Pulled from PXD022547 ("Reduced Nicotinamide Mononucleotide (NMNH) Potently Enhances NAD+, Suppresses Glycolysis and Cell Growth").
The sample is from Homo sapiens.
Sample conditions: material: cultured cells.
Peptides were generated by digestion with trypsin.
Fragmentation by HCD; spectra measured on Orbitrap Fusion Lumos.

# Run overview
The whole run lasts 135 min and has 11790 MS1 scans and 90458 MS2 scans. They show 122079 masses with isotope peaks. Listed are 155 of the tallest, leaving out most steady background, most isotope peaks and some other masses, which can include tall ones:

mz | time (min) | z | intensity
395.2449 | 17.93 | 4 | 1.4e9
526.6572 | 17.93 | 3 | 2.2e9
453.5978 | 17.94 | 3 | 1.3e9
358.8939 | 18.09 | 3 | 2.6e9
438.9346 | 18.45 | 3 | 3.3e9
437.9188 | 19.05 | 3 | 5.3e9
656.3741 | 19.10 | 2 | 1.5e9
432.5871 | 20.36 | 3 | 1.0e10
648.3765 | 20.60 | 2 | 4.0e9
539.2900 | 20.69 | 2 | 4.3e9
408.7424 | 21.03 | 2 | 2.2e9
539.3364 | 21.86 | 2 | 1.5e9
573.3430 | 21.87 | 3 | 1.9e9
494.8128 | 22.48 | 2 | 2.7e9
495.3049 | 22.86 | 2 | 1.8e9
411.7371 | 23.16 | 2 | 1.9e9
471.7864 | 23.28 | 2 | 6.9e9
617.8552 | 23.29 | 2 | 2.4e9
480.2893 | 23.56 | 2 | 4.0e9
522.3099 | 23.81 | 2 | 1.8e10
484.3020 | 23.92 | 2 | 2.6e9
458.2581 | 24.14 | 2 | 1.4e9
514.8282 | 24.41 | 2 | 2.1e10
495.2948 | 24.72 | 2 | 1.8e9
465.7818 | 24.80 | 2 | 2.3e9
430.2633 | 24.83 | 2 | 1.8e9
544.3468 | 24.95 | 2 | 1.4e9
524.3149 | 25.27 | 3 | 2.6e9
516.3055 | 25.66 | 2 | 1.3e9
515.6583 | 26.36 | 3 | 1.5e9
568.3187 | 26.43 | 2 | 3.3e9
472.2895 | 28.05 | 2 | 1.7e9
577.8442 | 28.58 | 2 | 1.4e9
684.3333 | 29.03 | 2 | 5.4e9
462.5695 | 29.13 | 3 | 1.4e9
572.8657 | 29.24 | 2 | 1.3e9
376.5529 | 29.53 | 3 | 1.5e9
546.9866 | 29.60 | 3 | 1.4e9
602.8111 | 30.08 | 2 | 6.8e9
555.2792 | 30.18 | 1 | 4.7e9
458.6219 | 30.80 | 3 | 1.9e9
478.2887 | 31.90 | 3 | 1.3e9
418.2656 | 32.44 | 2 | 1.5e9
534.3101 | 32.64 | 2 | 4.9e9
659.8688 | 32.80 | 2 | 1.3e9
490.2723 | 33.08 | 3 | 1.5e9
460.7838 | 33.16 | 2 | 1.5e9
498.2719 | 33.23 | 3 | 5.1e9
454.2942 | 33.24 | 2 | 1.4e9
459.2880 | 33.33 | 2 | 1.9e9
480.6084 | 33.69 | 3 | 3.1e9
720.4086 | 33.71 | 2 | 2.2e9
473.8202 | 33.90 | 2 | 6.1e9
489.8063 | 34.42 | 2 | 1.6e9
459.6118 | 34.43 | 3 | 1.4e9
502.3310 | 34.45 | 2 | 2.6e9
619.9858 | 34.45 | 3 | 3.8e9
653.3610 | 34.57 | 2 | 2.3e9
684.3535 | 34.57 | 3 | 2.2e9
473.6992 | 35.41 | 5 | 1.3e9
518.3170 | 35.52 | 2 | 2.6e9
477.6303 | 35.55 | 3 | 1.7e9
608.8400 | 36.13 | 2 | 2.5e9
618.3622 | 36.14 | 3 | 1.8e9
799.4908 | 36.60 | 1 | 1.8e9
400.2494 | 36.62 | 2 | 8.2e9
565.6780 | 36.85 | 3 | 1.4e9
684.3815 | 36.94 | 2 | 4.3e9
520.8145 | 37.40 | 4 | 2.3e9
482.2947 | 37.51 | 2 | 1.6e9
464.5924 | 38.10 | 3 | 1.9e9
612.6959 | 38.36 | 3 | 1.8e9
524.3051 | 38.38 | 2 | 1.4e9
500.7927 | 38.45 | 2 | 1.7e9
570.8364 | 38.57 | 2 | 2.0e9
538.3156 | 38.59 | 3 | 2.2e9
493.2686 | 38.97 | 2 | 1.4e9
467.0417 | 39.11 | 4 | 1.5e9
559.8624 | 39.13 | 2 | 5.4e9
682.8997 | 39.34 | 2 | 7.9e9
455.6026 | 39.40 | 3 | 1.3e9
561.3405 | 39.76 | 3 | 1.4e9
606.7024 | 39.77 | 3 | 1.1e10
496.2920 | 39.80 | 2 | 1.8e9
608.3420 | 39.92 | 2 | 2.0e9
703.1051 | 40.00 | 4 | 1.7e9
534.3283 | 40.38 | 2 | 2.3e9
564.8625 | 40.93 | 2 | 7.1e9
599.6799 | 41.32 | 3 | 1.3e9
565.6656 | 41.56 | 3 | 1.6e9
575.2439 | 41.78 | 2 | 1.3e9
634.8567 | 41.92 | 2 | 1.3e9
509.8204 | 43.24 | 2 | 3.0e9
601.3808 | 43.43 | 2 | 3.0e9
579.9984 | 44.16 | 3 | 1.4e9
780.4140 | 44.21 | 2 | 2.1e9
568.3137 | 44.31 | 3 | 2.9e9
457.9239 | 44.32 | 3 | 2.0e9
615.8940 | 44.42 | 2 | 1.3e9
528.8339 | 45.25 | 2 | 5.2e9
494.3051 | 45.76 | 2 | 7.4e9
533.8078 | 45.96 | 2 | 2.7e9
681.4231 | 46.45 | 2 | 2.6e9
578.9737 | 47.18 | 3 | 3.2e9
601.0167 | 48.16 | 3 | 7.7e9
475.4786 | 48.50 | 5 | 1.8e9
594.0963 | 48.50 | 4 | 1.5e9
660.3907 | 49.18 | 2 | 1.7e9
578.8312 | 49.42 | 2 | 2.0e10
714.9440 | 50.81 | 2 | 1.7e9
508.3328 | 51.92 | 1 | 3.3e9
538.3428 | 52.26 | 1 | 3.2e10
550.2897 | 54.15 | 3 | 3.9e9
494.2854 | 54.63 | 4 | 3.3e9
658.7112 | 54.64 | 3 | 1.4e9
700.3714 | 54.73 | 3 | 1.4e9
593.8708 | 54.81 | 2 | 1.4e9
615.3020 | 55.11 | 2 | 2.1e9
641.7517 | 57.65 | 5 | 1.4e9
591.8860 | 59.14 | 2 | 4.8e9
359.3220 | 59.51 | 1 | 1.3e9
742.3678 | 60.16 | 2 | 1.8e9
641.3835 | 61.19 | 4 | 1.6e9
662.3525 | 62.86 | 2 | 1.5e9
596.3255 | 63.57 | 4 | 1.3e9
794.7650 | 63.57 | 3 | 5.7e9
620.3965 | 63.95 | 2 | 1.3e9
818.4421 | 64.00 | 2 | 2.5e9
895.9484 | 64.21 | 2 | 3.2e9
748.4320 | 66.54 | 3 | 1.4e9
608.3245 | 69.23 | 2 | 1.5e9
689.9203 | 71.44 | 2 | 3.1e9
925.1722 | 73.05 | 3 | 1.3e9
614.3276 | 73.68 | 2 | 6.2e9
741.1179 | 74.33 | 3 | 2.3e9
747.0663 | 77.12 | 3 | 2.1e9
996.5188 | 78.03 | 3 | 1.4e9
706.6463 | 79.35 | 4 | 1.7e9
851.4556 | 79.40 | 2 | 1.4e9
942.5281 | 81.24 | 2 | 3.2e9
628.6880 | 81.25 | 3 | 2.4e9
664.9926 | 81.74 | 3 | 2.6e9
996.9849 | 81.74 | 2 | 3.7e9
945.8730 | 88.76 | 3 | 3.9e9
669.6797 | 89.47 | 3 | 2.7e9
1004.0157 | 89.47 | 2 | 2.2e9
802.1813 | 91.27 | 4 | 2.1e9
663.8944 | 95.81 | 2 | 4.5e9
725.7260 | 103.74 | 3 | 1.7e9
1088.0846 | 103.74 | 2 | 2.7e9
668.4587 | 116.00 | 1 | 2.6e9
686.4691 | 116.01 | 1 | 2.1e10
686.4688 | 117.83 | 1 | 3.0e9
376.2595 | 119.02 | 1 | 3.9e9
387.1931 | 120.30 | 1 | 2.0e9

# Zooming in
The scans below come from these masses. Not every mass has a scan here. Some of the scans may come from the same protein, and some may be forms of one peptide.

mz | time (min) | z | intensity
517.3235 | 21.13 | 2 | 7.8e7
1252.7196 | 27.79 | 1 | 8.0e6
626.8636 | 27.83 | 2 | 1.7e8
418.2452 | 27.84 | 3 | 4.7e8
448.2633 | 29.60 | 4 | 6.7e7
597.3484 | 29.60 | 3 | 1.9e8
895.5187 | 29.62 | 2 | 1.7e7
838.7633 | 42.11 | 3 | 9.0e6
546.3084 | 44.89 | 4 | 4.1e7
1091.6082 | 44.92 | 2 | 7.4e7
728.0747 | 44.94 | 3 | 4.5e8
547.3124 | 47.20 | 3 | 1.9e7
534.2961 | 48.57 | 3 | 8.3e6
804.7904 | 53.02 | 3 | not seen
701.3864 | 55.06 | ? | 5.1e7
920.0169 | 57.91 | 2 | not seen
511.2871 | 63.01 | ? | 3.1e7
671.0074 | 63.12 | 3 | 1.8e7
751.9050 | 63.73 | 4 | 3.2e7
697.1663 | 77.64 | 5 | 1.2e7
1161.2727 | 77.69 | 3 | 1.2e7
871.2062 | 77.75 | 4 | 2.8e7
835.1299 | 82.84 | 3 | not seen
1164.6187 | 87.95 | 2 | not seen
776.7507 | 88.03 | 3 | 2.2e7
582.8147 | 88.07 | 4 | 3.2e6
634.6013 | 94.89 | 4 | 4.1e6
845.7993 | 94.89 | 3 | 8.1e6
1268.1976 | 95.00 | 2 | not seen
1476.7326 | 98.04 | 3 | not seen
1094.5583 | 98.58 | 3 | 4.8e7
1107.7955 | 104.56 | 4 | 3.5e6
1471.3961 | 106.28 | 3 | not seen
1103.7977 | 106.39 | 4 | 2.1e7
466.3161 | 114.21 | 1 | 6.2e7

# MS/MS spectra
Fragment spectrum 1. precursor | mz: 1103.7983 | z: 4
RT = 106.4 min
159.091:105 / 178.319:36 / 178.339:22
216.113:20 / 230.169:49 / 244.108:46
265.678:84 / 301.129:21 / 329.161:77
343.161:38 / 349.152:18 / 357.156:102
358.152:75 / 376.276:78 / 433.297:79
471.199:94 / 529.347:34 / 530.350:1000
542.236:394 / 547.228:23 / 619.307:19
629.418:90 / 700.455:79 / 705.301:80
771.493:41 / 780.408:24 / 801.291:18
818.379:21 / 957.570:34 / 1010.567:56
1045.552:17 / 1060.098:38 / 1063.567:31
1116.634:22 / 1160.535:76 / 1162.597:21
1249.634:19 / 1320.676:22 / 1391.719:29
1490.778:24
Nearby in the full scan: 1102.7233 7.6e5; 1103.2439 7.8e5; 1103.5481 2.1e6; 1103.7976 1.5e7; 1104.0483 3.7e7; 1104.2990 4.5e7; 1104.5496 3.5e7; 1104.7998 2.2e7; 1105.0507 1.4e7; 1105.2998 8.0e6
Peptide: [Acetyl]-AGWNAYIDNLMADGTC[Carbamidomethyl]QDAAIVGYK[TMT6plex]DSPSVWAAVPGK[TMT6plex] (90%)
Peaks accounted for:
mz,ion
159.091,imm. W
216.113,int GW-28
230.169,cleaved tag
244.108,int GW
265.678,y3^2+
301.129,int WN
329.161,a3
343.161,int IDN
349.152,int NAY
357.156,b3
358.152,int GWN
376.276,y1
433.297,y2
471.199,b4
530.350,y3
542.236,b5
629.418,y4
700.455,y5
705.301,b6
771.493,y6
818.379,b7
957.570,y7
1010.567,y15^2+
1060.098,y16^2+
1116.634,y17^2+
1160.535,b10

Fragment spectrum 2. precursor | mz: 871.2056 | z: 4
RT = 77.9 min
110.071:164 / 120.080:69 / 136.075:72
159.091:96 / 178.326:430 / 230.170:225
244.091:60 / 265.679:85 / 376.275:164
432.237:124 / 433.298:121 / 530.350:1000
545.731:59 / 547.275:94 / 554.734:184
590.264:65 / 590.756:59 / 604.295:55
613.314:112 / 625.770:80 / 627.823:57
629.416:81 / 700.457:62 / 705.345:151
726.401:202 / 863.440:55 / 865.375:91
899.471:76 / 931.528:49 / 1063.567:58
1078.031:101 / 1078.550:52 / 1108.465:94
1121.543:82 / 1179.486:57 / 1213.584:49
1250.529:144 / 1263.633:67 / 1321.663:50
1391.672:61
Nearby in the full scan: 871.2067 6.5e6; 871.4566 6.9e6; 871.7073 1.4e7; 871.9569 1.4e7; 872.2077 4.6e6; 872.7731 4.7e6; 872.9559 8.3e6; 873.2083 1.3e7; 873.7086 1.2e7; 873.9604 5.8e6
Relative to scan 1, the neutral mass is about 930.37 Da lighter. Recurring here: scan 1's y1, y2, y3, y3^2+, y4 and y5.
Peptide: [TMT6plex]-MADGTC[Carbamidomethyl]QDAAIVGYK[TMT6plex]DSPSVWAAVPGK[TMT6plex] (99%)
Peaks accounted for:
mz,ion
136.075,imm. Y
159.091,imm. W
230.170,cleaved tag
244.091,int QD
265.679,y3^2+
376.275,y1
433.298,y2
530.350,y3
547.275,b3
604.295,b4
629.416,y4
700.457,y5
705.345,b5
865.375,b6
1078.031,b16^2+
1108.465,b8
1121.543,b17^2+
1179.486,b9
1213.584,b19^2+
1250.529,b10
1391.672,b22^2+

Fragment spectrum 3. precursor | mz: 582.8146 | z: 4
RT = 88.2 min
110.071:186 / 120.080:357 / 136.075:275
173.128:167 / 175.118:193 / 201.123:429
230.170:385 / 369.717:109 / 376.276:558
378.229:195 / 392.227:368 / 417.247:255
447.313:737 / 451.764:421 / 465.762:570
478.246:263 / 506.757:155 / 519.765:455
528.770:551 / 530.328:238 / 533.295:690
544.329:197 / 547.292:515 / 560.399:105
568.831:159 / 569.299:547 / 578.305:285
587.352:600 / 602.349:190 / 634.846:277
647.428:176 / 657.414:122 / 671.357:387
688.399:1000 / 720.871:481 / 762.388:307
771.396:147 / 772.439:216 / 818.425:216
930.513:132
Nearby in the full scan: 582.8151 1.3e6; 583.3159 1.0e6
Peptide: [TMT6plex]-QTPDFHTVIGDTVTGLLER (99%)
Peaks accounted for:
mz,ion
110.071,imm. H
120.080,imm. F
173.128,int TV-28
175.118,y1
201.123,int TV
230.170,cleaved tag
417.247,y3
478.246,b6^2+
519.765,b7-18^2+
528.770,b7^2+
530.328,y4
569.299,b8-18^2+
578.305,b8^2+
587.352,y5
634.846,b9^2+
671.357,b4
688.399,y6
720.871,b11^2+
762.388,b12-18^2+
771.396,b12^2+
818.425,b5

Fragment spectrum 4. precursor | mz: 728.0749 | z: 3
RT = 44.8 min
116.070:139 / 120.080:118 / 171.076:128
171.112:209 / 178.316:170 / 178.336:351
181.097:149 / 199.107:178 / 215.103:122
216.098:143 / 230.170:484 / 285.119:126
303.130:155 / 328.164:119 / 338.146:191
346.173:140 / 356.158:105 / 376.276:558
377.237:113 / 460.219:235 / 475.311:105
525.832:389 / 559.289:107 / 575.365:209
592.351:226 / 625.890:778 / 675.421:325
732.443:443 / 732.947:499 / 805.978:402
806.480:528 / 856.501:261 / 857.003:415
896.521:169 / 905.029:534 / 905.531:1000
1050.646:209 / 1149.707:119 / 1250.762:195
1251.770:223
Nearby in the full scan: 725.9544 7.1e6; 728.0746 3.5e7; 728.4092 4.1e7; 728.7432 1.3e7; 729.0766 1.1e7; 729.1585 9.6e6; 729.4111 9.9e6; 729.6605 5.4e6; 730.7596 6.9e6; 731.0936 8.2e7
Peptide: STGGAPTFNVTVTK[TMT6plex]TDK[TMT6plex] (99%)
Peaks accounted for:
mz,ion
120.080,imm. F
171.076,b2-18
171.112,int PT-28
181.097,int PT-18
199.107,int PT
216.098,int TGG
230.170,cleaved tag
285.119,b4-18
303.130,b4
328.164,int PTF-18
346.173,int PTF
356.158,b5-18
376.276,y1
460.219,int PTFN
475.311,y4^2+
525.832,y5^2+
559.289,int PTFNV
575.365,y6^2+
592.351,y3
625.890,y7^2+
675.421,y8^2+
732.443,y9^2+
732.947,y9^2+ isotope
805.978,y10^2+
806.480,y10^2+ isotope
856.501,y11^2+
857.003,y11^2+ isotope
896.521,y12-17^2+
905.029,y12^2+
905.531,y12^2+ isotope
1050.646,y5
1149.707,y6
1250.762,y7
1251.770,y7 isotope

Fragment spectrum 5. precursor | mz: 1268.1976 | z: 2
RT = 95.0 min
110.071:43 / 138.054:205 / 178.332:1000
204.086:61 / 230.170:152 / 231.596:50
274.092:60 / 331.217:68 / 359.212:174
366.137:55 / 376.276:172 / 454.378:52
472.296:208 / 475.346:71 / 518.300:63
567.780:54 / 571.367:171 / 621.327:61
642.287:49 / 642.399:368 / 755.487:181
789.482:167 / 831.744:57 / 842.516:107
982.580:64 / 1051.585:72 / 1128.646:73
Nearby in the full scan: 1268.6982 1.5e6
Peptide: [TMT6plex]-EIVAISSAQLQDFDWQVK[TMT6plex] (99%)
Peaks accounted for:
mz,ion
230.170,cleaved tag
331.217,a1
359.212,b1
376.276,y1
472.296,b2
475.346,y2
571.367,b3
642.399,b4
755.487,b5
789.482,y4
842.516,b6
982.580,b8-18
1051.585,y6
1128.646,b9

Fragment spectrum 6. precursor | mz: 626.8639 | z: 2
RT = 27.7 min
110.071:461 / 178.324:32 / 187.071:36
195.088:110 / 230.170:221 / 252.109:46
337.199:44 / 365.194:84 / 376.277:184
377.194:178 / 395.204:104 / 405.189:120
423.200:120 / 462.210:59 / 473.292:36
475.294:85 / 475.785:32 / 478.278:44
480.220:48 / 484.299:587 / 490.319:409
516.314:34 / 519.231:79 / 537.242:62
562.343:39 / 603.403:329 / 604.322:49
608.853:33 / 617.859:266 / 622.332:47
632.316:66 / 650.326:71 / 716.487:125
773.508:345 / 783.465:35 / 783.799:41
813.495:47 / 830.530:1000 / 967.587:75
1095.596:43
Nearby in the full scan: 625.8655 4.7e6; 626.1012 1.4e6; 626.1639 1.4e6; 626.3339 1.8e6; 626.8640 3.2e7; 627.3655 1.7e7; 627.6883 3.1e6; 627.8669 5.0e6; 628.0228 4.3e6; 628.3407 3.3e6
Peptide: EGVHGGLINK[TMT6plex] (99%)
Peaks accounted for:
mz,ion
110.071,imm. H
187.071,b2
195.088,int HG
230.170,cleaved tag
252.109,int HGG
365.194,int HGGL
376.277,y1
395.204,a4
405.189,b4-18
423.200,b4
462.210,b5-18
473.292,y2-17
475.785,y7-17^2+
480.220,b5
484.299,y7^2+
490.319,y2
519.231,b6-18
537.242,b6
562.343,y9^2+
603.403,y3
617.859,parent-18^2+
622.332,a7
632.316,b7-18
650.326,b7
716.487,y4
773.508,y5
830.530,y6
967.587,y7

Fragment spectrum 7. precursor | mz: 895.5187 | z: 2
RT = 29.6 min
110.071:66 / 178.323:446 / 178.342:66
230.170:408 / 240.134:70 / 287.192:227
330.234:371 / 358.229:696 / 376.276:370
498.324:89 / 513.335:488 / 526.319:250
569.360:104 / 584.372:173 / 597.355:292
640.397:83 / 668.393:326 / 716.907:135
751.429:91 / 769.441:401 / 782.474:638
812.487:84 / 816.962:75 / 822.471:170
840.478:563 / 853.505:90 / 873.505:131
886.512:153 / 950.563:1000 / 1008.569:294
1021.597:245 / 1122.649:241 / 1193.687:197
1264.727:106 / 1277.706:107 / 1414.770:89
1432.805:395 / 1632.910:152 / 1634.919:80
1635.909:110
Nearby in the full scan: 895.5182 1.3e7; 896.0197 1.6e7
Peptide: [TMT6plex]-GAPAAATAPAPTAHK[TMT6plex] (99%)
Peaks accounted for:
mz,ion
110.071,imm. H
230.170,cleaved tag
240.134,int APA
287.192,b1
330.234,a2
358.229,b2
376.276,y1
498.324,a4
513.335,y2
526.319,b4
569.360,a5
584.372,y3
597.355,b5
640.397,a6
668.393,b6
716.907,y13^2+
751.429,b7-18
769.441,b7
782.474,y5
812.487,a8
822.471,b8-18
840.478,b8
853.505,y6
886.512,parent-18^2+
950.563,y7
1008.569,b10
1021.597,y8
1122.649,y9
1193.687,y10
1264.727,y11
1277.706,b13
1414.770,b14
1432.805,y13

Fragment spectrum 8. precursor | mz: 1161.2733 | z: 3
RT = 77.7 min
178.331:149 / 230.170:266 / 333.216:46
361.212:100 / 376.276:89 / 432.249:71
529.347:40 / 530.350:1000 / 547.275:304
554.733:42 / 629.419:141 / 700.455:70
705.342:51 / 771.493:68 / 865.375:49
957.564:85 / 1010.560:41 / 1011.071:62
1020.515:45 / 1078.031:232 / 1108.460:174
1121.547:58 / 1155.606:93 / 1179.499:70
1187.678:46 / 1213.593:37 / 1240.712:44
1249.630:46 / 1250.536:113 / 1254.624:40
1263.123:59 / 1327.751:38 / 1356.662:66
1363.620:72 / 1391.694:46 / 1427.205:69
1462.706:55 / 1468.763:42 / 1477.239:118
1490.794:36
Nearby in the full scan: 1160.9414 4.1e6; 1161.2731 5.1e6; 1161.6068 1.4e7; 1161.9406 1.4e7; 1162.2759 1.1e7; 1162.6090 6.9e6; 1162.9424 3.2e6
Same neutral mass as scan 2, at another charge and at about the same time. Recurring here: that scan's b16^2+, b17^2+, b19^2+, b22^2+, y1, y3, y4 and y5.
Peptide: [TMT6plex]-MADGTC[Carbamidomethyl]QDAAIVGYK[TMT6plex]DSPSVWAAVPGK[TMT6plex] (99%)
Peaks accounted for:
mz,ion
230.170,cleaved tag
333.216,a1
361.212,b1
376.276,y1
432.249,b2
530.350,y3
547.275,b3
629.419,y4
700.455,y5
705.342,b5
771.493,y6
865.375,b6
957.564,y7
1010.560,y15^2+
1020.515,b15^2+
1078.031,b16^2+
1108.460,b8
1121.547,b17^2+
1155.606,parent-17^3+
1179.499,b9
1187.678,y19^2+
1213.593,b19^2+
1240.712,y10
1250.536,b10
1254.624,b20-17^2+
1263.123,b20^2+
1327.751,y11
1363.620,b11
1391.694,b22^2+
1427.205,b23^2+

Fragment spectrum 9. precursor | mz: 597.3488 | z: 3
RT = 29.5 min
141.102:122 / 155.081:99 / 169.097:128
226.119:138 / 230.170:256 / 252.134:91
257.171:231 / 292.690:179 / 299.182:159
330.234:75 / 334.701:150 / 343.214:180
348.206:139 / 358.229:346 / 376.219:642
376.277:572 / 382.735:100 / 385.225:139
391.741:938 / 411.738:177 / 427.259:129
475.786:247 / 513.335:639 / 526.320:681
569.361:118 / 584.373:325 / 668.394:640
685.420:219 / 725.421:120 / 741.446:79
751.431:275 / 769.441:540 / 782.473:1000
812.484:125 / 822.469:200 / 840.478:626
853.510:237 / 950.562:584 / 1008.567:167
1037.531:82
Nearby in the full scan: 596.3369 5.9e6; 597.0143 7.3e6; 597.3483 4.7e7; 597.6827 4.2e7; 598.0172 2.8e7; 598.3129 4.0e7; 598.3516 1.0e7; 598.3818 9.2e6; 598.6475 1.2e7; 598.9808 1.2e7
Same neutral mass as scan 7, at another charge and at about the same time. The peaks in common include that scan's b8, b10, y1, y2, y3, y5, y6 and y7.
Peptide: [TMT6plex]-GAPAAATAPAPTAHK[TMT6plex] (99%)
Peaks accounted for:
mz,ion
141.102,int AP-28
169.097,int AP
230.170,cleaved tag
257.171,y2^2+
292.690,y3^2+
330.234,a2
334.701,y4-17^2+
343.214,y4^2+
358.229,b2
376.277,y1
382.735,y5-18^2+
391.741,y5^2+
427.259,y6^2+
475.786,y7^2+
513.335,y2
526.320,b4
584.373,y3
668.394,b6
685.420,y4
741.446,a7
751.431,b7-18
769.441,b7
782.473,y5
812.484,a8
822.469,b8-18
840.478,b8
853.510,y6
950.562,y7
1008.567,b10

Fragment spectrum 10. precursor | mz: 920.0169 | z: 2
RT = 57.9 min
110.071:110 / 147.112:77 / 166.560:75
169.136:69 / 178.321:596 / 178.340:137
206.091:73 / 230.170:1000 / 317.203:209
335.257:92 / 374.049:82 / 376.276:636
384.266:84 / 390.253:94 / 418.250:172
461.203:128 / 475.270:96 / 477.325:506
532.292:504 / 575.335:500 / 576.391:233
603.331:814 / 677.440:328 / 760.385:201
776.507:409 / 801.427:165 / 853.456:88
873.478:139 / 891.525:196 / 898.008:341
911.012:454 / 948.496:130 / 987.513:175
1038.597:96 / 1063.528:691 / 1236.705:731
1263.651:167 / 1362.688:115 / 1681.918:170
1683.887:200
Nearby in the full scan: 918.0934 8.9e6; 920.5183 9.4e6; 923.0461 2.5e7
Peptide: [TMT6plex]-STGGAPTFN[Deamidated]VTVTK[TMT6plex] (99%)
Peaks accounted for:
mz,ion
230.170,cleaved tag
317.203,b1
376.276,y1
390.253,a2
418.250,b2
461.203,int PTFN[Deamidated]
475.270,b3
477.325,y2
532.292,b4
575.335,a5
576.391,y3
603.331,b5
677.440,y4
776.507,y5
801.427,b7
891.525,y6
911.012,parent-18^2+
948.496,b8
1038.597,y7
1063.528,b9
1236.705,y9
1263.651,b11

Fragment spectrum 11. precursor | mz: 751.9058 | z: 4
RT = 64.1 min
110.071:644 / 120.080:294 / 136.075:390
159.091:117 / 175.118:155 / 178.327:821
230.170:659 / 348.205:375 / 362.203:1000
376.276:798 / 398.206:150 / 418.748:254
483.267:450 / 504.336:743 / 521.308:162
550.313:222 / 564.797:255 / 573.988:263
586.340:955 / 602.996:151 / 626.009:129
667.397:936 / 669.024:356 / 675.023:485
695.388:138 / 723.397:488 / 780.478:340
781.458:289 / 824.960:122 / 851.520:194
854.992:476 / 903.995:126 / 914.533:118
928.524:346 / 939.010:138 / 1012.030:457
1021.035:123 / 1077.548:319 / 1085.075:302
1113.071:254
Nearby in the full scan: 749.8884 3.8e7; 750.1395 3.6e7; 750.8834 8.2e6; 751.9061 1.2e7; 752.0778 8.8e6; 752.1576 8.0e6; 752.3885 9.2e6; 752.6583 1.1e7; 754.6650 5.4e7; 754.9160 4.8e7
Peptide: [TMT6plex]-LAGDHIEYYK[TMT6plex]ASSEMALYQK[TMT6plex] (99%)
Peaks accounted for:
mz,ion
110.071,imm. H
136.075,imm. Y
230.170,cleaved tag
362.203,b5^2+
376.276,y1
418.748,b6^2+
483.267,b7^2+
504.336,y2
550.313,b10^3+
564.797,b8^2+
573.988,b11^3+
586.340,b4
602.996,b12^3+
667.397,y3
675.023,b14^3+
723.397,b5
780.478,y4
824.960,b10^2+
851.520,y5
903.995,b12^2+
939.010,y12^2+
1012.030,b14^2+
1077.548,b15^2+
1085.075,y14^2+
1113.071,b16^2+

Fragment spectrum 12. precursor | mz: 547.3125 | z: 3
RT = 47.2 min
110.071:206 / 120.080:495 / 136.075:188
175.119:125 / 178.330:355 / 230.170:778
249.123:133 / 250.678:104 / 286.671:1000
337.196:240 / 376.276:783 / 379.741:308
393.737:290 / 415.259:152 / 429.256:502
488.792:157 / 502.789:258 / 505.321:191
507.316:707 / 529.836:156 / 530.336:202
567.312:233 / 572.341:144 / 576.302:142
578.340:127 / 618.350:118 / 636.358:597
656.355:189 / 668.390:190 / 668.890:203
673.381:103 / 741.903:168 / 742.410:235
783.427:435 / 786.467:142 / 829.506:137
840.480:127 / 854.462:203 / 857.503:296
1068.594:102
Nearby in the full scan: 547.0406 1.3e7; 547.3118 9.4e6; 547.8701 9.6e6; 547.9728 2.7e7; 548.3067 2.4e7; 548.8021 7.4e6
Peptide: [TMT6plex]-RADTLAFEMK[TMT6plex] (99%)
Peaks accounted for:
mz,ion
120.080,imm. F
230.170,cleaved tag
286.671,b3^2+
337.196,b4^2+
376.276,y1
393.737,b5^2+
429.256,b6^2+
502.789,b7^2+
507.316,y2
567.312,b8^2+
572.341,b3
618.350,y3-18
636.358,y3
656.355,b4-17
673.381,b4
783.427,y4
786.467,b5
829.506,a6
840.480,b6-17
854.462,y5
857.503,b6
1068.594,y7

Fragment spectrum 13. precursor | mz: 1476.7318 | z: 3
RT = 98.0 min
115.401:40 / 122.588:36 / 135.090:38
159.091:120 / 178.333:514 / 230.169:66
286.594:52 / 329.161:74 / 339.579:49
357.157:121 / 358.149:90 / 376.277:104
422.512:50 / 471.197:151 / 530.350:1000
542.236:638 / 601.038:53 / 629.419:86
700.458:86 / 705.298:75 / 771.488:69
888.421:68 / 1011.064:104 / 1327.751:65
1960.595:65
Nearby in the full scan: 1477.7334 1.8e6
Against scan 1, this peptide measures about 16.01 Da heavier. Recurring here: scan 1's b4, b5, b6, y1, y3, y4, y5 and y6.
Peptide: [Acetyl]-AGWNAYIDNLM[Oxidation]ADGTC[Carbamidomethyl]QDAAIVGYK[TMT6plex]DSPSVWAAVPGK[TMT6plex] (90%)
Peaks accounted for:
mz,ion
159.091,imm. W
230.169,cleaved tag
329.161,a3
357.157,b3
358.149,int GWN
376.277,y1
471.197,b4
530.350,y3
542.236,b5
629.419,y4
700.458,y5
705.298,b6
771.488,y6
1327.751,y11

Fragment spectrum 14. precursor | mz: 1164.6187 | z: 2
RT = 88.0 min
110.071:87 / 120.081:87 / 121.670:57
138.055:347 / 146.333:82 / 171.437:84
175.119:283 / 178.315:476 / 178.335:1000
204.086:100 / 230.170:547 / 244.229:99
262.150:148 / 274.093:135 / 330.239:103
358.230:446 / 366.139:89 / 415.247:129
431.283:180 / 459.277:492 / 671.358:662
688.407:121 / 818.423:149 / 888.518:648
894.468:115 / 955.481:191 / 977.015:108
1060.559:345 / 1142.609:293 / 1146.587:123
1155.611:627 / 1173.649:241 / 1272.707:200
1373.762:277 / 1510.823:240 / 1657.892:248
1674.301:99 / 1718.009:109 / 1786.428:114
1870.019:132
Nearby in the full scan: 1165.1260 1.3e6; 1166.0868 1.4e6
Same neutral mass as scan 3, at another charge and at about the same time. The peaks in common include that scan's b4, b5, y1 and y6.
Peptide: [TMT6plex]-QTPDFHTVIGDTVTGLLER (99%)
Peaks accounted for:
mz,ion
110.071,imm. H
120.081,imm. F
175.119,y1
230.170,cleaved tag
330.239,a1
358.230,b1
431.283,a2
459.277,b2
671.358,b4
688.407,y6
818.423,b5
888.518,y8
955.481,b6
977.015,y18-18^2+
1060.559,y10
1155.611,b8
1173.649,y11
1272.707,y12
1373.762,y13
1510.823,y14
1657.892,y15

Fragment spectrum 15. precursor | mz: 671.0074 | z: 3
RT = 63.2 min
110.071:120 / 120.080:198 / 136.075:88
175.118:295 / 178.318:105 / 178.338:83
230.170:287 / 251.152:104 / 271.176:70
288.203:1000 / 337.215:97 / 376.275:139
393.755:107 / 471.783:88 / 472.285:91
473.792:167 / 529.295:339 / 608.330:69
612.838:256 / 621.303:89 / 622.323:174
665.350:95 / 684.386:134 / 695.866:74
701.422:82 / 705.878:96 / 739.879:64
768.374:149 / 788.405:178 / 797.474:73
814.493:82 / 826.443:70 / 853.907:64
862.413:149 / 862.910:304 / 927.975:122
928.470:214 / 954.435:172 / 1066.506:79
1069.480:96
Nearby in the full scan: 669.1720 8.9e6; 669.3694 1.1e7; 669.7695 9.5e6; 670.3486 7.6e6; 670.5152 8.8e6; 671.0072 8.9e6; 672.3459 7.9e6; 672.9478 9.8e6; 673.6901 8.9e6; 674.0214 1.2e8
Peptide: [TMT6plex]-RDSLLQDGEFSMDLR (99%)
Peaks accounted for:
mz,ion
120.080,imm. F
175.118,y1
230.170,cleaved tag
251.152,b2^2+
271.176,y2-17
288.203,y2
471.783,b6^2+
472.285,b6^2+ isotope
529.295,b7^2+
621.303,y5
622.323,b9^2+
684.386,b4-17
695.866,b10^2+
701.422,b4
768.374,y6
797.474,b5-17
814.493,b5
853.907,b13-17^2+
862.413,b13^2+
862.910,b13^2+ isotope
954.435,y8
1069.480,y9

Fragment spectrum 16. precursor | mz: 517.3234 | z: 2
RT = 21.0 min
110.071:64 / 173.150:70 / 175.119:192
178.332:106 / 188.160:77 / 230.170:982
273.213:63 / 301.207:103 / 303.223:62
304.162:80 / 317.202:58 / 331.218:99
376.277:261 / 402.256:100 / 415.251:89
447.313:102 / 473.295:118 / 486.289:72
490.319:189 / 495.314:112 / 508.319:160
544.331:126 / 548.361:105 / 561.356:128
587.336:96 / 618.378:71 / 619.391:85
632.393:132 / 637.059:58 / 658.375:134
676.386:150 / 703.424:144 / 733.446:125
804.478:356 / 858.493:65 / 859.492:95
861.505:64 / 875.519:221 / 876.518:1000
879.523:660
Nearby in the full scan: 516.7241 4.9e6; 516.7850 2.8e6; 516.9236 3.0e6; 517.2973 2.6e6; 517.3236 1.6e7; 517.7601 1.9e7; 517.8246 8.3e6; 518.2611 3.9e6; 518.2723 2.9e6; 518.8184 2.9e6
Peptide: [TMT6plex]-TAAAGGK[TMT6plex] (99%)
Peaks accounted for:
mz,ion
230.170,cleaved tag
303.223,a1
331.218,b1
376.277,y1
402.256,b2
473.295,b3
490.319,y3
508.319,parent-18^2+
544.331,b4
561.356,y4
632.393,y5
658.375,b6
703.424,y6

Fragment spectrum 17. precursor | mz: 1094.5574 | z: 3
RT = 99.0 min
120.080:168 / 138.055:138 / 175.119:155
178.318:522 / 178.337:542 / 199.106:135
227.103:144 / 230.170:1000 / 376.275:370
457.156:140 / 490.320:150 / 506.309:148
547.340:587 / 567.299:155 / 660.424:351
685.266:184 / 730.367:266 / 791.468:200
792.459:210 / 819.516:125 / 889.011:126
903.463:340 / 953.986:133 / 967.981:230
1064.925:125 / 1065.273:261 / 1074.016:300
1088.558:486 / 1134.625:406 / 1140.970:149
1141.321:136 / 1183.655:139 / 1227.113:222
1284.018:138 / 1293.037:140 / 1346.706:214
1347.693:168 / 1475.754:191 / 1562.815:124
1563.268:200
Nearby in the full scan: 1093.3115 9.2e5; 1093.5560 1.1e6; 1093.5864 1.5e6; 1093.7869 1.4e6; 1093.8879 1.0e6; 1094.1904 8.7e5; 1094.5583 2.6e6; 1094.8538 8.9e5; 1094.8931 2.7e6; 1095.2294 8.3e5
Peptide: unassigned
Several fragments fit a peptide of similar m/z: [TMT6plex]-SYSYVC[Carbamidomethyl]GISSK[TMT6plex]DEPDWESLIFLAR, charge 3, m/z 1094.22; its peaks: y1 175.119, y4 506.309, b3 567.299, y9 1134.625, y11 1346.706, y12 1475.754

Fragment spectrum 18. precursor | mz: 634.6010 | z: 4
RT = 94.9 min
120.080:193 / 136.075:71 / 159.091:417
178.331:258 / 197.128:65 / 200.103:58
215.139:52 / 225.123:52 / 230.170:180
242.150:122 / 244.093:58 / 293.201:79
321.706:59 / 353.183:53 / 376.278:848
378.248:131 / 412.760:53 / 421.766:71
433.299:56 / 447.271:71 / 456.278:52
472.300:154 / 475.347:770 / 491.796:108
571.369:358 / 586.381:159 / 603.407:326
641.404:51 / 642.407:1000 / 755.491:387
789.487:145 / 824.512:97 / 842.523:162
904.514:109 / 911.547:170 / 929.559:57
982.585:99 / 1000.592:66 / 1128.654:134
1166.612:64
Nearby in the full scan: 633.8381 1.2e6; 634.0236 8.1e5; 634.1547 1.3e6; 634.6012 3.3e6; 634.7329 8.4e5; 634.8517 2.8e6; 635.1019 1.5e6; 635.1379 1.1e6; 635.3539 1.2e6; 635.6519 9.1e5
The same neutral mass as scan 5, in a different charge state and at about the same time. Shared peaks include scan 5's b3, b4, b5, b6, b9, y1, y2 and y4.
Peptide: [TMT6plex]-EIVAISSAQLQDFDWQVK[TMT6plex] (99%)
Peaks accounted for:
mz,ion
120.080,imm. F
159.091,imm. W
200.103,int AQ
230.170,cleaved tag
242.150,int QL
244.093,int QD
376.278,y1
472.300,b2
475.347,y2
571.369,b3
586.381,y3-17
603.407,y3
642.407,b4
755.491,b5
789.487,y4
824.512,b6-18
842.523,b6
904.514,y5
911.547,b7-18
929.559,b7
982.585,b8-18
1000.592,b8
1128.654,b9
1166.612,y7

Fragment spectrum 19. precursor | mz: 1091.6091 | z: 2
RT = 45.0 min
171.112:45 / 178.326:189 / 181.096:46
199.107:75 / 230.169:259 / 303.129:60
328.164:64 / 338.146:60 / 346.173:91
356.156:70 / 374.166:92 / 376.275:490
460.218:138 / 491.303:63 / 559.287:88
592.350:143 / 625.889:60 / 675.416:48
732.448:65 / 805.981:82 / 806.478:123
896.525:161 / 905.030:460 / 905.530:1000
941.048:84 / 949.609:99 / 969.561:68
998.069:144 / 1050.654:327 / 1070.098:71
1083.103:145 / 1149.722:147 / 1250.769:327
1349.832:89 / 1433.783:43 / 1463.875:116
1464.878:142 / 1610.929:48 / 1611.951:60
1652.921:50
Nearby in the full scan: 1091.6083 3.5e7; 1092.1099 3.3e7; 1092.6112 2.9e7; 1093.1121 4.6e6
Same neutral mass as scan 4, in a different charge state and at about the same time. Recurring here: scan 4's y3, y5, y6, y7, y8^2+, y9^2+, y10^2+ and y12^2+.
Peptide: STGGAPTFNVTVTK[TMT6plex]TDK[TMT6plex] (99%)
Peaks accounted for:
mz,ion
171.112,int PT-28
181.096,int PT-18
199.107,int PT
230.169,cleaved tag
303.129,b4
346.173,a5
356.156,b5-18
374.166,b5
376.275,y1
460.218,int PTFN
491.303,y2
559.287,int PTFNV
592.350,y3
675.416,y8^2+
732.448,y9^2+
805.981,y10^2+
806.478,y10^2+ isotope
896.525,y12-17^2+
905.030,y12^2+
949.609,y4
1050.654,y5
1083.103,parent-17^2+
1149.722,y6
1250.769,y7
1349.832,y8
1463.875,y9
1464.878,y9 isotope
1610.929,y10

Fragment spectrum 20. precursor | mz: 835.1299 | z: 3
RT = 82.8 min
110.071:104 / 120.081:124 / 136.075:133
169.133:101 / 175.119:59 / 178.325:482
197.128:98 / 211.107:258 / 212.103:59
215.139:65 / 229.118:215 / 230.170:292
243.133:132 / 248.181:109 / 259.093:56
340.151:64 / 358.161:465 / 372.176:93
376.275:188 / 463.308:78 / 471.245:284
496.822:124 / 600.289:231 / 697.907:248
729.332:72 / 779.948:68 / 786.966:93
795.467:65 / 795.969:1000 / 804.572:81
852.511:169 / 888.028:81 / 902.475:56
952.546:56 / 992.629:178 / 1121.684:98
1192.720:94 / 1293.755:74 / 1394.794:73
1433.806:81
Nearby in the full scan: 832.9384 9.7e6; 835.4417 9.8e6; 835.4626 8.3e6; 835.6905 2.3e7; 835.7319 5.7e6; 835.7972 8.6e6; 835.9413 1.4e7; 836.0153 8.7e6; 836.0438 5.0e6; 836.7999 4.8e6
Peptide: [Acetyl]-SVELEEALPVTTAEGMAK[TMT6plex]K[TMT6plex] (99%)
Peaks accounted for:
mz,ion
169.133,int PV-28
197.128,int PV
211.107,b2-18
215.139,int EL-28
229.118,b2
230.170,cleaved tag
243.133,int EL
259.093,int EE
340.151,b3-18
358.161,b3
372.176,int ELE
376.275,y1
471.245,b4
496.822,y5^2+
600.289,b5
697.907,y9^2+
729.332,b6
786.966,y11-18^2+
795.969,y11^2+
804.572,y3
852.511,y12^2+
888.028,y13^2+
952.546,y14^2+
992.629,y5
1121.684,y6
1192.720,y7
1293.755,y8
1394.794,y9

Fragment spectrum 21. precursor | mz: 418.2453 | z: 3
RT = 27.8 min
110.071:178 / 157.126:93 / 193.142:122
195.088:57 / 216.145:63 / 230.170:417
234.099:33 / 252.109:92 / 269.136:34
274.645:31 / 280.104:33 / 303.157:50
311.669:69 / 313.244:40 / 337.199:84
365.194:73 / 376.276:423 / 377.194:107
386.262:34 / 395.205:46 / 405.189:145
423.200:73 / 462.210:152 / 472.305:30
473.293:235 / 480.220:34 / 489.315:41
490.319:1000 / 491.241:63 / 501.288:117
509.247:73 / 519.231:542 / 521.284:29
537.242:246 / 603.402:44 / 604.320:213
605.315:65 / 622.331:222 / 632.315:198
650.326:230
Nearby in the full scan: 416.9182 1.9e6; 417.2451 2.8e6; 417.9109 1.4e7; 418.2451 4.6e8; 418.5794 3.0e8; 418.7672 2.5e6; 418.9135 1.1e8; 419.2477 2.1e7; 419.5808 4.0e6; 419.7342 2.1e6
Same neutral mass as scan 6, in a different charge state and at about the same time. Recurring here: scan 6's b4, b5, b6, b7, y1, y2 and y3.
Peptide: EGVHGGLINK[TMT6plex] (99%)
Peaks accounted for:
mz,ion
110.071,imm. H
195.088,int HG
230.170,cleaved tag
252.109,int HGG
365.194,int HGGL
376.276,y1
395.205,a4
405.189,b4-18
423.200,b4
462.210,b5-18
472.305,y2-18
473.293,y2-17
480.220,b5
490.319,y2
509.247,a6
519.231,b6-18
537.242,b6
603.402,y3
622.331,a7
632.315,b7-18
650.326,b7

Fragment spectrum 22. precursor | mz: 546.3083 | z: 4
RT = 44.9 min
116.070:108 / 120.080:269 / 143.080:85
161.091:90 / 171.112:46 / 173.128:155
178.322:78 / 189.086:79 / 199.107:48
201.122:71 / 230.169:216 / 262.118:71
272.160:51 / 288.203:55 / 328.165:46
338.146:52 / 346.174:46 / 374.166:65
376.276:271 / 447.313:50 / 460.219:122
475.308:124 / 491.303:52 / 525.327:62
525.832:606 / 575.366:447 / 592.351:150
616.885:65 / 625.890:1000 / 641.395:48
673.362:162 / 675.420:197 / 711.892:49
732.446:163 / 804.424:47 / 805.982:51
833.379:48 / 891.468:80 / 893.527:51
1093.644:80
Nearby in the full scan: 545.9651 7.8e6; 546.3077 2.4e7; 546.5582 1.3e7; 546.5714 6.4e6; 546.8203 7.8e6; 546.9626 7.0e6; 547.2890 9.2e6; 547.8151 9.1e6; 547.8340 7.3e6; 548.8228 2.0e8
The same neutral mass as scan 19, at another charge and at about the same time. The peaks in common include scan 19's b5, y1, y2, y3, y8^2+, y9^2+ and y10^2+.
Peptide: STGGAPTFNVTVTK[TMT6plex]TDK[TMT6plex] (99%)
Peaks accounted for:
mz,ion
120.080,imm. F
161.091,a2
171.112,int PT-28
173.128,int VT-28
189.086,b2
199.107,int PT
201.122,int VT
230.169,cleaved tag
262.118,int FN
346.174,a5
374.166,b5
376.276,y1
460.219,int PTFN
475.308,y4^2+
491.303,y2
525.832,y5^2+
575.366,y6^2+
592.351,y3
616.885,y7-18^2+
625.890,y7^2+
675.420,y8^2+
732.446,y9^2+
805.982,y10^2+
833.379,b9

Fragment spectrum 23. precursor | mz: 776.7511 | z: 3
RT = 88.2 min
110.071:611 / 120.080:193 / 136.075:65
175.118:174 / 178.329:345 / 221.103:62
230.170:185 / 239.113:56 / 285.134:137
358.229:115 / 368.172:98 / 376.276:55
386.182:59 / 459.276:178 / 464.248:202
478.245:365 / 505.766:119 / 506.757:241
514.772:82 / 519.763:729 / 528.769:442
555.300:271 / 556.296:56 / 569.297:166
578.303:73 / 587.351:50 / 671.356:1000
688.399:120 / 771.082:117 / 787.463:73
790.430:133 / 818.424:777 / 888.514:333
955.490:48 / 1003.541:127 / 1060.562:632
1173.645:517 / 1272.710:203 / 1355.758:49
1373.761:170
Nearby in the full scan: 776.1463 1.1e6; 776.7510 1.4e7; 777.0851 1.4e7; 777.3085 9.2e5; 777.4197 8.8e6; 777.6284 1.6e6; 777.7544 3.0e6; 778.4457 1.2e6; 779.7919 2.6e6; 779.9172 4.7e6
Same neutral mass as scan 3, at another charge and at about the same time. Shared peaks include scan 3's b4, b5, b6^2+, b7^2+, b8^2+, y1, y5 and y6.
Peptide: [TMT6plex]-QTPDFHTVIGDTVTGLLER (99%)
Peaks accounted for:
mz,ion
110.071,imm. H
120.080,imm. F
175.118,y1
221.103,int HT-18
230.170,cleaved tag
239.113,int HT
285.134,int FH
358.229,b1
368.172,int FHT-18
386.182,int FHT
459.276,b2
478.245,b6^2+
519.763,b7-18^2+
528.769,b7^2+
569.297,b8-18^2+
578.303,b8^2+
587.351,y5
671.356,b4
688.399,y6
771.082,parent-17^3+
787.463,y7
790.430,a5
818.424,b5
888.514,y8
955.490,b6
1003.541,y9
1060.562,y10
1173.645,y11
1272.710,y12
1355.758,y13-18
1373.761,y13

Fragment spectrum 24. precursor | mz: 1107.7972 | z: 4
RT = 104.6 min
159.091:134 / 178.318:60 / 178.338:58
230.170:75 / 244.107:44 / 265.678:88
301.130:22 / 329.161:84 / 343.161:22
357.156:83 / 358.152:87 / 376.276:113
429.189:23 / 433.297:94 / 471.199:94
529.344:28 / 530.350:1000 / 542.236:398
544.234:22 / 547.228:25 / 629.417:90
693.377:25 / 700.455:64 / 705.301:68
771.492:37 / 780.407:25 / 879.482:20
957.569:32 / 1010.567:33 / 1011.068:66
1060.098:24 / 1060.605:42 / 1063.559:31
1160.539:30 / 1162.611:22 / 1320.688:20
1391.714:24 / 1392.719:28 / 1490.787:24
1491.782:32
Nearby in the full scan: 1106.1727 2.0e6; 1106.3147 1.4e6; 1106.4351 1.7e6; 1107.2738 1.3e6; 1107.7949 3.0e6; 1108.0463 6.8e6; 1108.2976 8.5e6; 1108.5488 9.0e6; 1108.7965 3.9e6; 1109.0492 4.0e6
The same neutral mass as scan 13, in a different charge state, but 7 min later. Shared peaks include scan 13's b4, b5, b6, y1, y3, y4, y5 and y6.
Peptide: [Acetyl]-AGWNAYIDNLM[Oxidation]ADGTC[Carbamidomethyl]QDAAIVGYK[TMT6plex]DSPSVWAAVPGK[TMT6plex] (90%)
Peaks accounted for:
mz,ion
159.091,imm. W
230.170,cleaved tag
244.107,int GW
265.678,y3^2+
301.130,int WN
329.161,a3
343.161,int IDN
357.156,b3
358.152,int GWN
376.276,y1
429.189,int GWNA
433.297,y2
471.199,b4
530.350,y3
542.236,b5
629.417,y4
693.377,int GYK[TMT6plex]D
700.455,y5
705.301,b6
771.492,y6
957.569,y7
1010.567,y15^2+
1011.068,y15^2+ isotope
1060.098,y16^2+
1060.605,y16^2+ isotope
1160.539,b10

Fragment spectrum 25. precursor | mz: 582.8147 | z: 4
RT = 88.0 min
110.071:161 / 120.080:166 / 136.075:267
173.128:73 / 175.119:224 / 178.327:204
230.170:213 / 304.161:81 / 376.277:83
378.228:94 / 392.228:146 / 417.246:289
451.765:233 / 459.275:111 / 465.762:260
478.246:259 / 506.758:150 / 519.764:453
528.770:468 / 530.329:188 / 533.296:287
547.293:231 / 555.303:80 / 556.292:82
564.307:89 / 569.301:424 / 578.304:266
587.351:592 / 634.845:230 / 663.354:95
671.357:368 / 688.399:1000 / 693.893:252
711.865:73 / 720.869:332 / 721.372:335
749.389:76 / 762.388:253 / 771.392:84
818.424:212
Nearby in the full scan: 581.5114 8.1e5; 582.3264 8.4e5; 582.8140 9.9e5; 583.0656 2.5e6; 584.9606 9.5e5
Same precursor as scan 3 and at about the same time. Recurring here: that scan's b9^2+, b11^2+, b12^2+, y1, y3, y4, y5 and y6.
Peptide: [TMT6plex]-QTPDFHTVIGDTVTGLLER (99%)
Peaks accounted for:
mz,ion
110.071,imm. H
120.080,imm. F
175.119,y1
230.170,cleaved tag
304.161,y2
417.246,y3
459.275,b2
478.246,b6^2+
519.764,b7-18^2+
528.770,b7^2+
530.329,y4
569.301,b8-18^2+
578.304,b8^2+
587.351,y5
634.845,b9^2+
663.354,b10^2+
671.357,b4
688.399,y6
711.865,b11-18^2+
720.869,b11^2+
721.372,b11^2+ isotope
762.388,b12-18^2+
771.392,b12^2+
818.424,b5

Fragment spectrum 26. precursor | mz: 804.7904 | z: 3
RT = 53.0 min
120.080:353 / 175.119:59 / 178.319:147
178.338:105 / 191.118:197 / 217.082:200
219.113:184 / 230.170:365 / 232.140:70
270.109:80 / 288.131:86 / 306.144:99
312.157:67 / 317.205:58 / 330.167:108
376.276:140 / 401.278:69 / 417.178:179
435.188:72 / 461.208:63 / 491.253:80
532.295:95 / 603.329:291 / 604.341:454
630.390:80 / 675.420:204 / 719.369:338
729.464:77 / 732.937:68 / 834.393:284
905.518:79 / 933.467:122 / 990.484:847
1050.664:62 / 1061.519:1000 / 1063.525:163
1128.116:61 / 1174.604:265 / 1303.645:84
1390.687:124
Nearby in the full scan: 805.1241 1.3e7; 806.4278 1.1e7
Relative to scan 22, this peptide measures about 230.15 Da heavier. The peaks in common include scan 22's y1 and y8^2+. Moved by the same mass: that scan's b9 to 1063.525.
Peptide: [TMT6plex]-STGGAPTFN[Deamidated]VTVTK[TMT6plex]TDK[TMT6plex] (90%)
Peaks accounted for:
mz,ion
120.080,imm. F
230.170,cleaved tag
317.205,b1
376.276,y1
532.295,b4
603.329,b5
675.420,y8^2+
732.937,y9^2+
905.518,y12^2+
1050.664,y5
1063.525,b9

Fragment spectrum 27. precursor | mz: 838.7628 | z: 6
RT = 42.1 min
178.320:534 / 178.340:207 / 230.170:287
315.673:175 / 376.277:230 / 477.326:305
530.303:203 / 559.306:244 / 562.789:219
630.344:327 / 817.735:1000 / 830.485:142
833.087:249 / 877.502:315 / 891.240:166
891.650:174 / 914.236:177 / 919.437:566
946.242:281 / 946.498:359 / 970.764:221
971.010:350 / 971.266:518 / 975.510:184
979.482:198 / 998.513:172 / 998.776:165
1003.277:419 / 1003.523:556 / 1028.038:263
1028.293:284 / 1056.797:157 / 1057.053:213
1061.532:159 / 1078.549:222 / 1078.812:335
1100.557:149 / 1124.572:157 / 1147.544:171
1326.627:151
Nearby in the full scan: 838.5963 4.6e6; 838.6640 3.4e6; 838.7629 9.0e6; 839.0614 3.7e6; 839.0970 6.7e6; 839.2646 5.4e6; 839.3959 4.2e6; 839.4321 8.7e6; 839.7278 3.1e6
Peptide: not identified

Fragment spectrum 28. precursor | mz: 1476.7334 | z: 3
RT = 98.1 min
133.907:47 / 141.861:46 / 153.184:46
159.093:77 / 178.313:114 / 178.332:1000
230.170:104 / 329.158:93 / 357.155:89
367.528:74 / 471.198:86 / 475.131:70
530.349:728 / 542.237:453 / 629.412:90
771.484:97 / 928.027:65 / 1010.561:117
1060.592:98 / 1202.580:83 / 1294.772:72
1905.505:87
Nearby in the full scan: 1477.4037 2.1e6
The same precursor as scan 13 and at about the same time. Shared peaks include that scan's b3, b4, b5, y3, y4 and y6.
Peptide: [Acetyl]-AGWNAYIDNLM[Oxidation]ADGTC[Carbamidomethyl]QDAAIVGYK[TMT6plex]DSPSVWAAVPGK[TMT6plex] (60%)
Peaks accounted for:
mz,ion
159.093,imm. W
230.170,cleaved tag
329.158,a3
357.155,b3
471.198,b4
530.349,y3
542.237,b5
629.412,y4
771.484,y6
1010.561,y15^2+

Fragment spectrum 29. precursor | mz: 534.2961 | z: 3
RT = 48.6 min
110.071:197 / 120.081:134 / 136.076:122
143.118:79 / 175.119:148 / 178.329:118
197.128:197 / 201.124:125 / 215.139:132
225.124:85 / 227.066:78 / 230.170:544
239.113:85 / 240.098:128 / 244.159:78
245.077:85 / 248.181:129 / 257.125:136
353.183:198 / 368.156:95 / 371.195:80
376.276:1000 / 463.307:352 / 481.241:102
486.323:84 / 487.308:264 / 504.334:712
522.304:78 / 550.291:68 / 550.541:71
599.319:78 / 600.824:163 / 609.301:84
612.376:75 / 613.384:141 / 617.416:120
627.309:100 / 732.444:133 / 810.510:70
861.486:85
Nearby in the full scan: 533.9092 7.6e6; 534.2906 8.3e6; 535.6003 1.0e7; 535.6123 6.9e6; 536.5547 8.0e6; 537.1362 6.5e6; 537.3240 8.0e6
Peptide: ELQQQIEDLQK[TMT6plex] (99%)
Peaks accounted for:
mz,ion
215.139,a2
225.124,b2-18
227.066,int ED-18
230.170,cleaved tag
244.159,y2-17^2+
245.077,int ED
257.125,int QQ
353.183,b3-18
371.195,b3
376.276,y1
481.241,b4-18
486.323,y2-18
487.308,y2-17
504.334,y2
609.301,b5-18
617.416,y3
627.309,b5
732.444,y4
861.486,y5

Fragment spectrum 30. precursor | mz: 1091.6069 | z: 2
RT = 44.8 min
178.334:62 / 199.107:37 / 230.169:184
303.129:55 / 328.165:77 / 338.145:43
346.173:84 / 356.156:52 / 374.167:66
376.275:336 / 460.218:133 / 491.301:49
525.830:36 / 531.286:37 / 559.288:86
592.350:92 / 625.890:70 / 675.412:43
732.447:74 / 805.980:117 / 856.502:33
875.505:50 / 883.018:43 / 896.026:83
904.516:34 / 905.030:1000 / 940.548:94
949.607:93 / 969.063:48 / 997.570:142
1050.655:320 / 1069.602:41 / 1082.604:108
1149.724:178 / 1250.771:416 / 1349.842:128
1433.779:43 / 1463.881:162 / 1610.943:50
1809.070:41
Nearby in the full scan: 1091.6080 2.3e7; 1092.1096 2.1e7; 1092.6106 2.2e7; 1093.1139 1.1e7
The same neutral mass as scan 4, in a different charge state and at about the same time. Recurring here: scan 4's y3, y5, y6, y7, y9^2+, y10^2+, y11^2+ and y12^2+.
Peptide: STGGAPTFNVTVTK[TMT6plex]TDK[TMT6plex] (99%)
Peaks accounted for:
mz,ion
199.107,int PT
230.169,cleaved tag
303.129,b4
346.173,a5
356.156,b5-18
374.167,b5
376.275,y1
460.218,int PTFN
491.301,y2
559.288,int PTFNV
592.350,y3
732.447,y9^2+
805.980,y10^2+
856.502,y11^2+
896.026,y12-18^2+
905.030,y12^2+
940.548,y13^2+
949.607,y4
969.063,y14^2+
997.570,y15^2+
1050.655,y5
1082.604,parent-18^2+
1149.724,y6
1250.771,y7
1349.842,y8
1463.881,y9
1610.943,y10

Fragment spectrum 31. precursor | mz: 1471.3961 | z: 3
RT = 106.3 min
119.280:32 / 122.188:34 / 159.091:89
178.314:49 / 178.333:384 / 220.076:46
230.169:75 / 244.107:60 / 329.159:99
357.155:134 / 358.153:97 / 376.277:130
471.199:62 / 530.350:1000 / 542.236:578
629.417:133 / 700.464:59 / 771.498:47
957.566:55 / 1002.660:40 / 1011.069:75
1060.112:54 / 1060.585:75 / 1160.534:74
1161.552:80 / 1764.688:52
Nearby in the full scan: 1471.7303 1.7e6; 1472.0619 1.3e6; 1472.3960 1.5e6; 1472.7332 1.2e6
The same neutral mass as scan 1, in a different charge state and at about the same time. The peaks in common include scan 1's b10, y1, y3, y4, y5, y6, y7 and y16^2+.
Peptide: [Acetyl]-AGWNAYIDNLMADGTC[Carbamidomethyl]QDAAIVGYK[TMT6plex]DSPSVWAAVPGK[TMT6plex] (90%)
Peaks accounted for:
mz,ion
159.091,imm. W
230.169,cleaved tag
244.107,int GW
329.159,a3
357.155,b3
358.153,int GWN
376.277,y1
471.199,b4
530.350,y3
542.236,b5
629.417,y4
700.464,y5
771.498,y6
957.566,y7
1060.112,y16^2+
1160.534,b10

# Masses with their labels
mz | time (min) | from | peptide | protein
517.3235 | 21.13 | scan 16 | [TMT6plex]-TAAAGGK[TMT6plex] | H1-10
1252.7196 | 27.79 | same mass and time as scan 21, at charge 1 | EGVHGGLINK[TMT6plex] | PFN1
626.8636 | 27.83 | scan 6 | EGVHGGLINK[TMT6plex] | PFN1
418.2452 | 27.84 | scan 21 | EGVHGGLINK[TMT6plex] | PFN1
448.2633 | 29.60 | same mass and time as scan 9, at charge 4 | [TMT6plex]-GAPAAATAPAPTAHK[TMT6plex] | H1-10
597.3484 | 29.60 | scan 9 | [TMT6plex]-GAPAAATAPAPTAHK[TMT6plex] | H1-10
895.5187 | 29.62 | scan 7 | [TMT6plex]-GAPAAATAPAPTAHK[TMT6plex] | H1-10
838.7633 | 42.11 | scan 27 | no label | -
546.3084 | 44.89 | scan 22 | STGGAPTFNVTVTK[TMT6plex]TDK[TMT6plex] | PFN1
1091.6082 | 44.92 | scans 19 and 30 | STGGAPTFNVTVTK[TMT6plex]TDK[TMT6plex] | PFN1
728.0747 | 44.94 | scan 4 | STGGAPTFNVTVTK[TMT6plex]TDK[TMT6plex] | PFN1
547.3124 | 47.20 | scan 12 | [TMT6plex]-RADTLAFEMK[TMT6plex] | HOOK1
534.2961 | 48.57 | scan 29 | ELQQQIEDLQK[TMT6plex] | HOOK1
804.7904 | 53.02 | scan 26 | [TMT6plex]-STGGAPTFN[Deamidated]VTVTK[TMT6plex]TDK[TMT6plex] | PFN1
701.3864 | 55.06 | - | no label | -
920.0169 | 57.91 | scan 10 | [TMT6plex]-STGGAPTFN[Deamidated]VTVTK[TMT6plex] | PFN1
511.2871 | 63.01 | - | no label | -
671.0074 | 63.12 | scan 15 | [TMT6plex]-RDSLLQDGEFSMDLR | PFN1
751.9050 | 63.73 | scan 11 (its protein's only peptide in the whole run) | [TMT6plex]-LAGDHIEYYK[TMT6plex]ASSEMALYQK[TMT6plex] | OXA1L (rests on one peptide)
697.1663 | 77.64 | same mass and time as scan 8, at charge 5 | [TMT6plex]-MADGTC[Carbamidomethyl]QDAAIVGYK[TMT6plex]DSPSVWAAVPGK[TMT6plex] | PFN1
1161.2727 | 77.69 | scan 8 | [TMT6plex]-MADGTC[Carbamidomethyl]QDAAIVGYK[TMT6plex]DSPSVWAAVPGK[TMT6plex] | PFN1
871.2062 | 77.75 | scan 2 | [TMT6plex]-MADGTC[Carbamidomethyl]QDAAIVGYK[TMT6plex]DSPSVWAAVPGK[TMT6plex] | PFN1
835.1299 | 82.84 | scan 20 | [Acetyl]-SVELEEALPVTTAEGMAK[TMT6plex]K[TMT6plex] | H1-10
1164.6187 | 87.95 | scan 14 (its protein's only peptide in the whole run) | [TMT6plex]-QTPDFHTVIGDTVTGLLER | NOL11 (rests on one peptide)
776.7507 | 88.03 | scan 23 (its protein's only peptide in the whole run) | [TMT6plex]-QTPDFHTVIGDTVTGLLER | NOL11 (rests on one peptide)
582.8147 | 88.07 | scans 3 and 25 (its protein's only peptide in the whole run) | [TMT6plex]-QTPDFHTVIGDTVTGLLER | NOL11 (rests on one peptide)
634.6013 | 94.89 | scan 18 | [TMT6plex]-EIVAISSAQLQDFDWQVK[TMT6plex] | COMMD8
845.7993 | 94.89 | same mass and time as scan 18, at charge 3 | [TMT6plex]-EIVAISSAQLQDFDWQVK[TMT6plex] | COMMD8
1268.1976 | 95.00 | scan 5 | [TMT6plex]-EIVAISSAQLQDFDWQVK[TMT6plex] | COMMD8
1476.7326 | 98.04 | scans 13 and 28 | [Acetyl]-AGWNAYIDNLM[Oxidation]ADGTC[Carbamidomethyl]QDAAIVGYK[TMT6plex]DSPSVWAAVPGK[TMT6plex] | PFN1
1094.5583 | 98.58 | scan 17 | no label | -
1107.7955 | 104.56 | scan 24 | [Acetyl]-AGWNAYIDNLM[Oxidation]ADGTC[Carbamidomethyl]QDAAIVGYK[TMT6plex]DSPSVWAAVPGK[TMT6plex] | PFN1
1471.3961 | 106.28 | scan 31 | [Acetyl]-AGWNAYIDNLMADGTC[Carbamidomethyl]QDAAIVGYK[TMT6plex]DSPSVWAAVPGK[TMT6plex] | PFN1
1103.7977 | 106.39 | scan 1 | [Acetyl]-AGWNAYIDNLMADGTC[Carbamidomethyl]QDAAIVGYK[TMT6plex]DSPSVWAAVPGK[TMT6plex] | PFN1
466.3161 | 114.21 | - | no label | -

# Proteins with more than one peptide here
- Scans 1, 2, 4, 6, 8, 10, 13, 15, 19, 21, 22, 24, 26, 30 and 31: 6 peptides of Profilin-1 (PFN1, P07737). These scans cover residues 2-38, 75-89, 92-108 and 117-126 of its 140 residues. Scan 28 may belong here too.
- Scans 7, 9, 16 and 20: 3 peptides of Histone H1.10 (H1-10, Q92522). These scans cover residues 2-20, 129-143 and 189-195 of its 213 residues.
- Scans 12 and 29: 2 peptides of Protein Hook homolog 1 (HOOK1, Q9UJC3). These scans cover residues 391-400 and 519-529 of its 728 residues.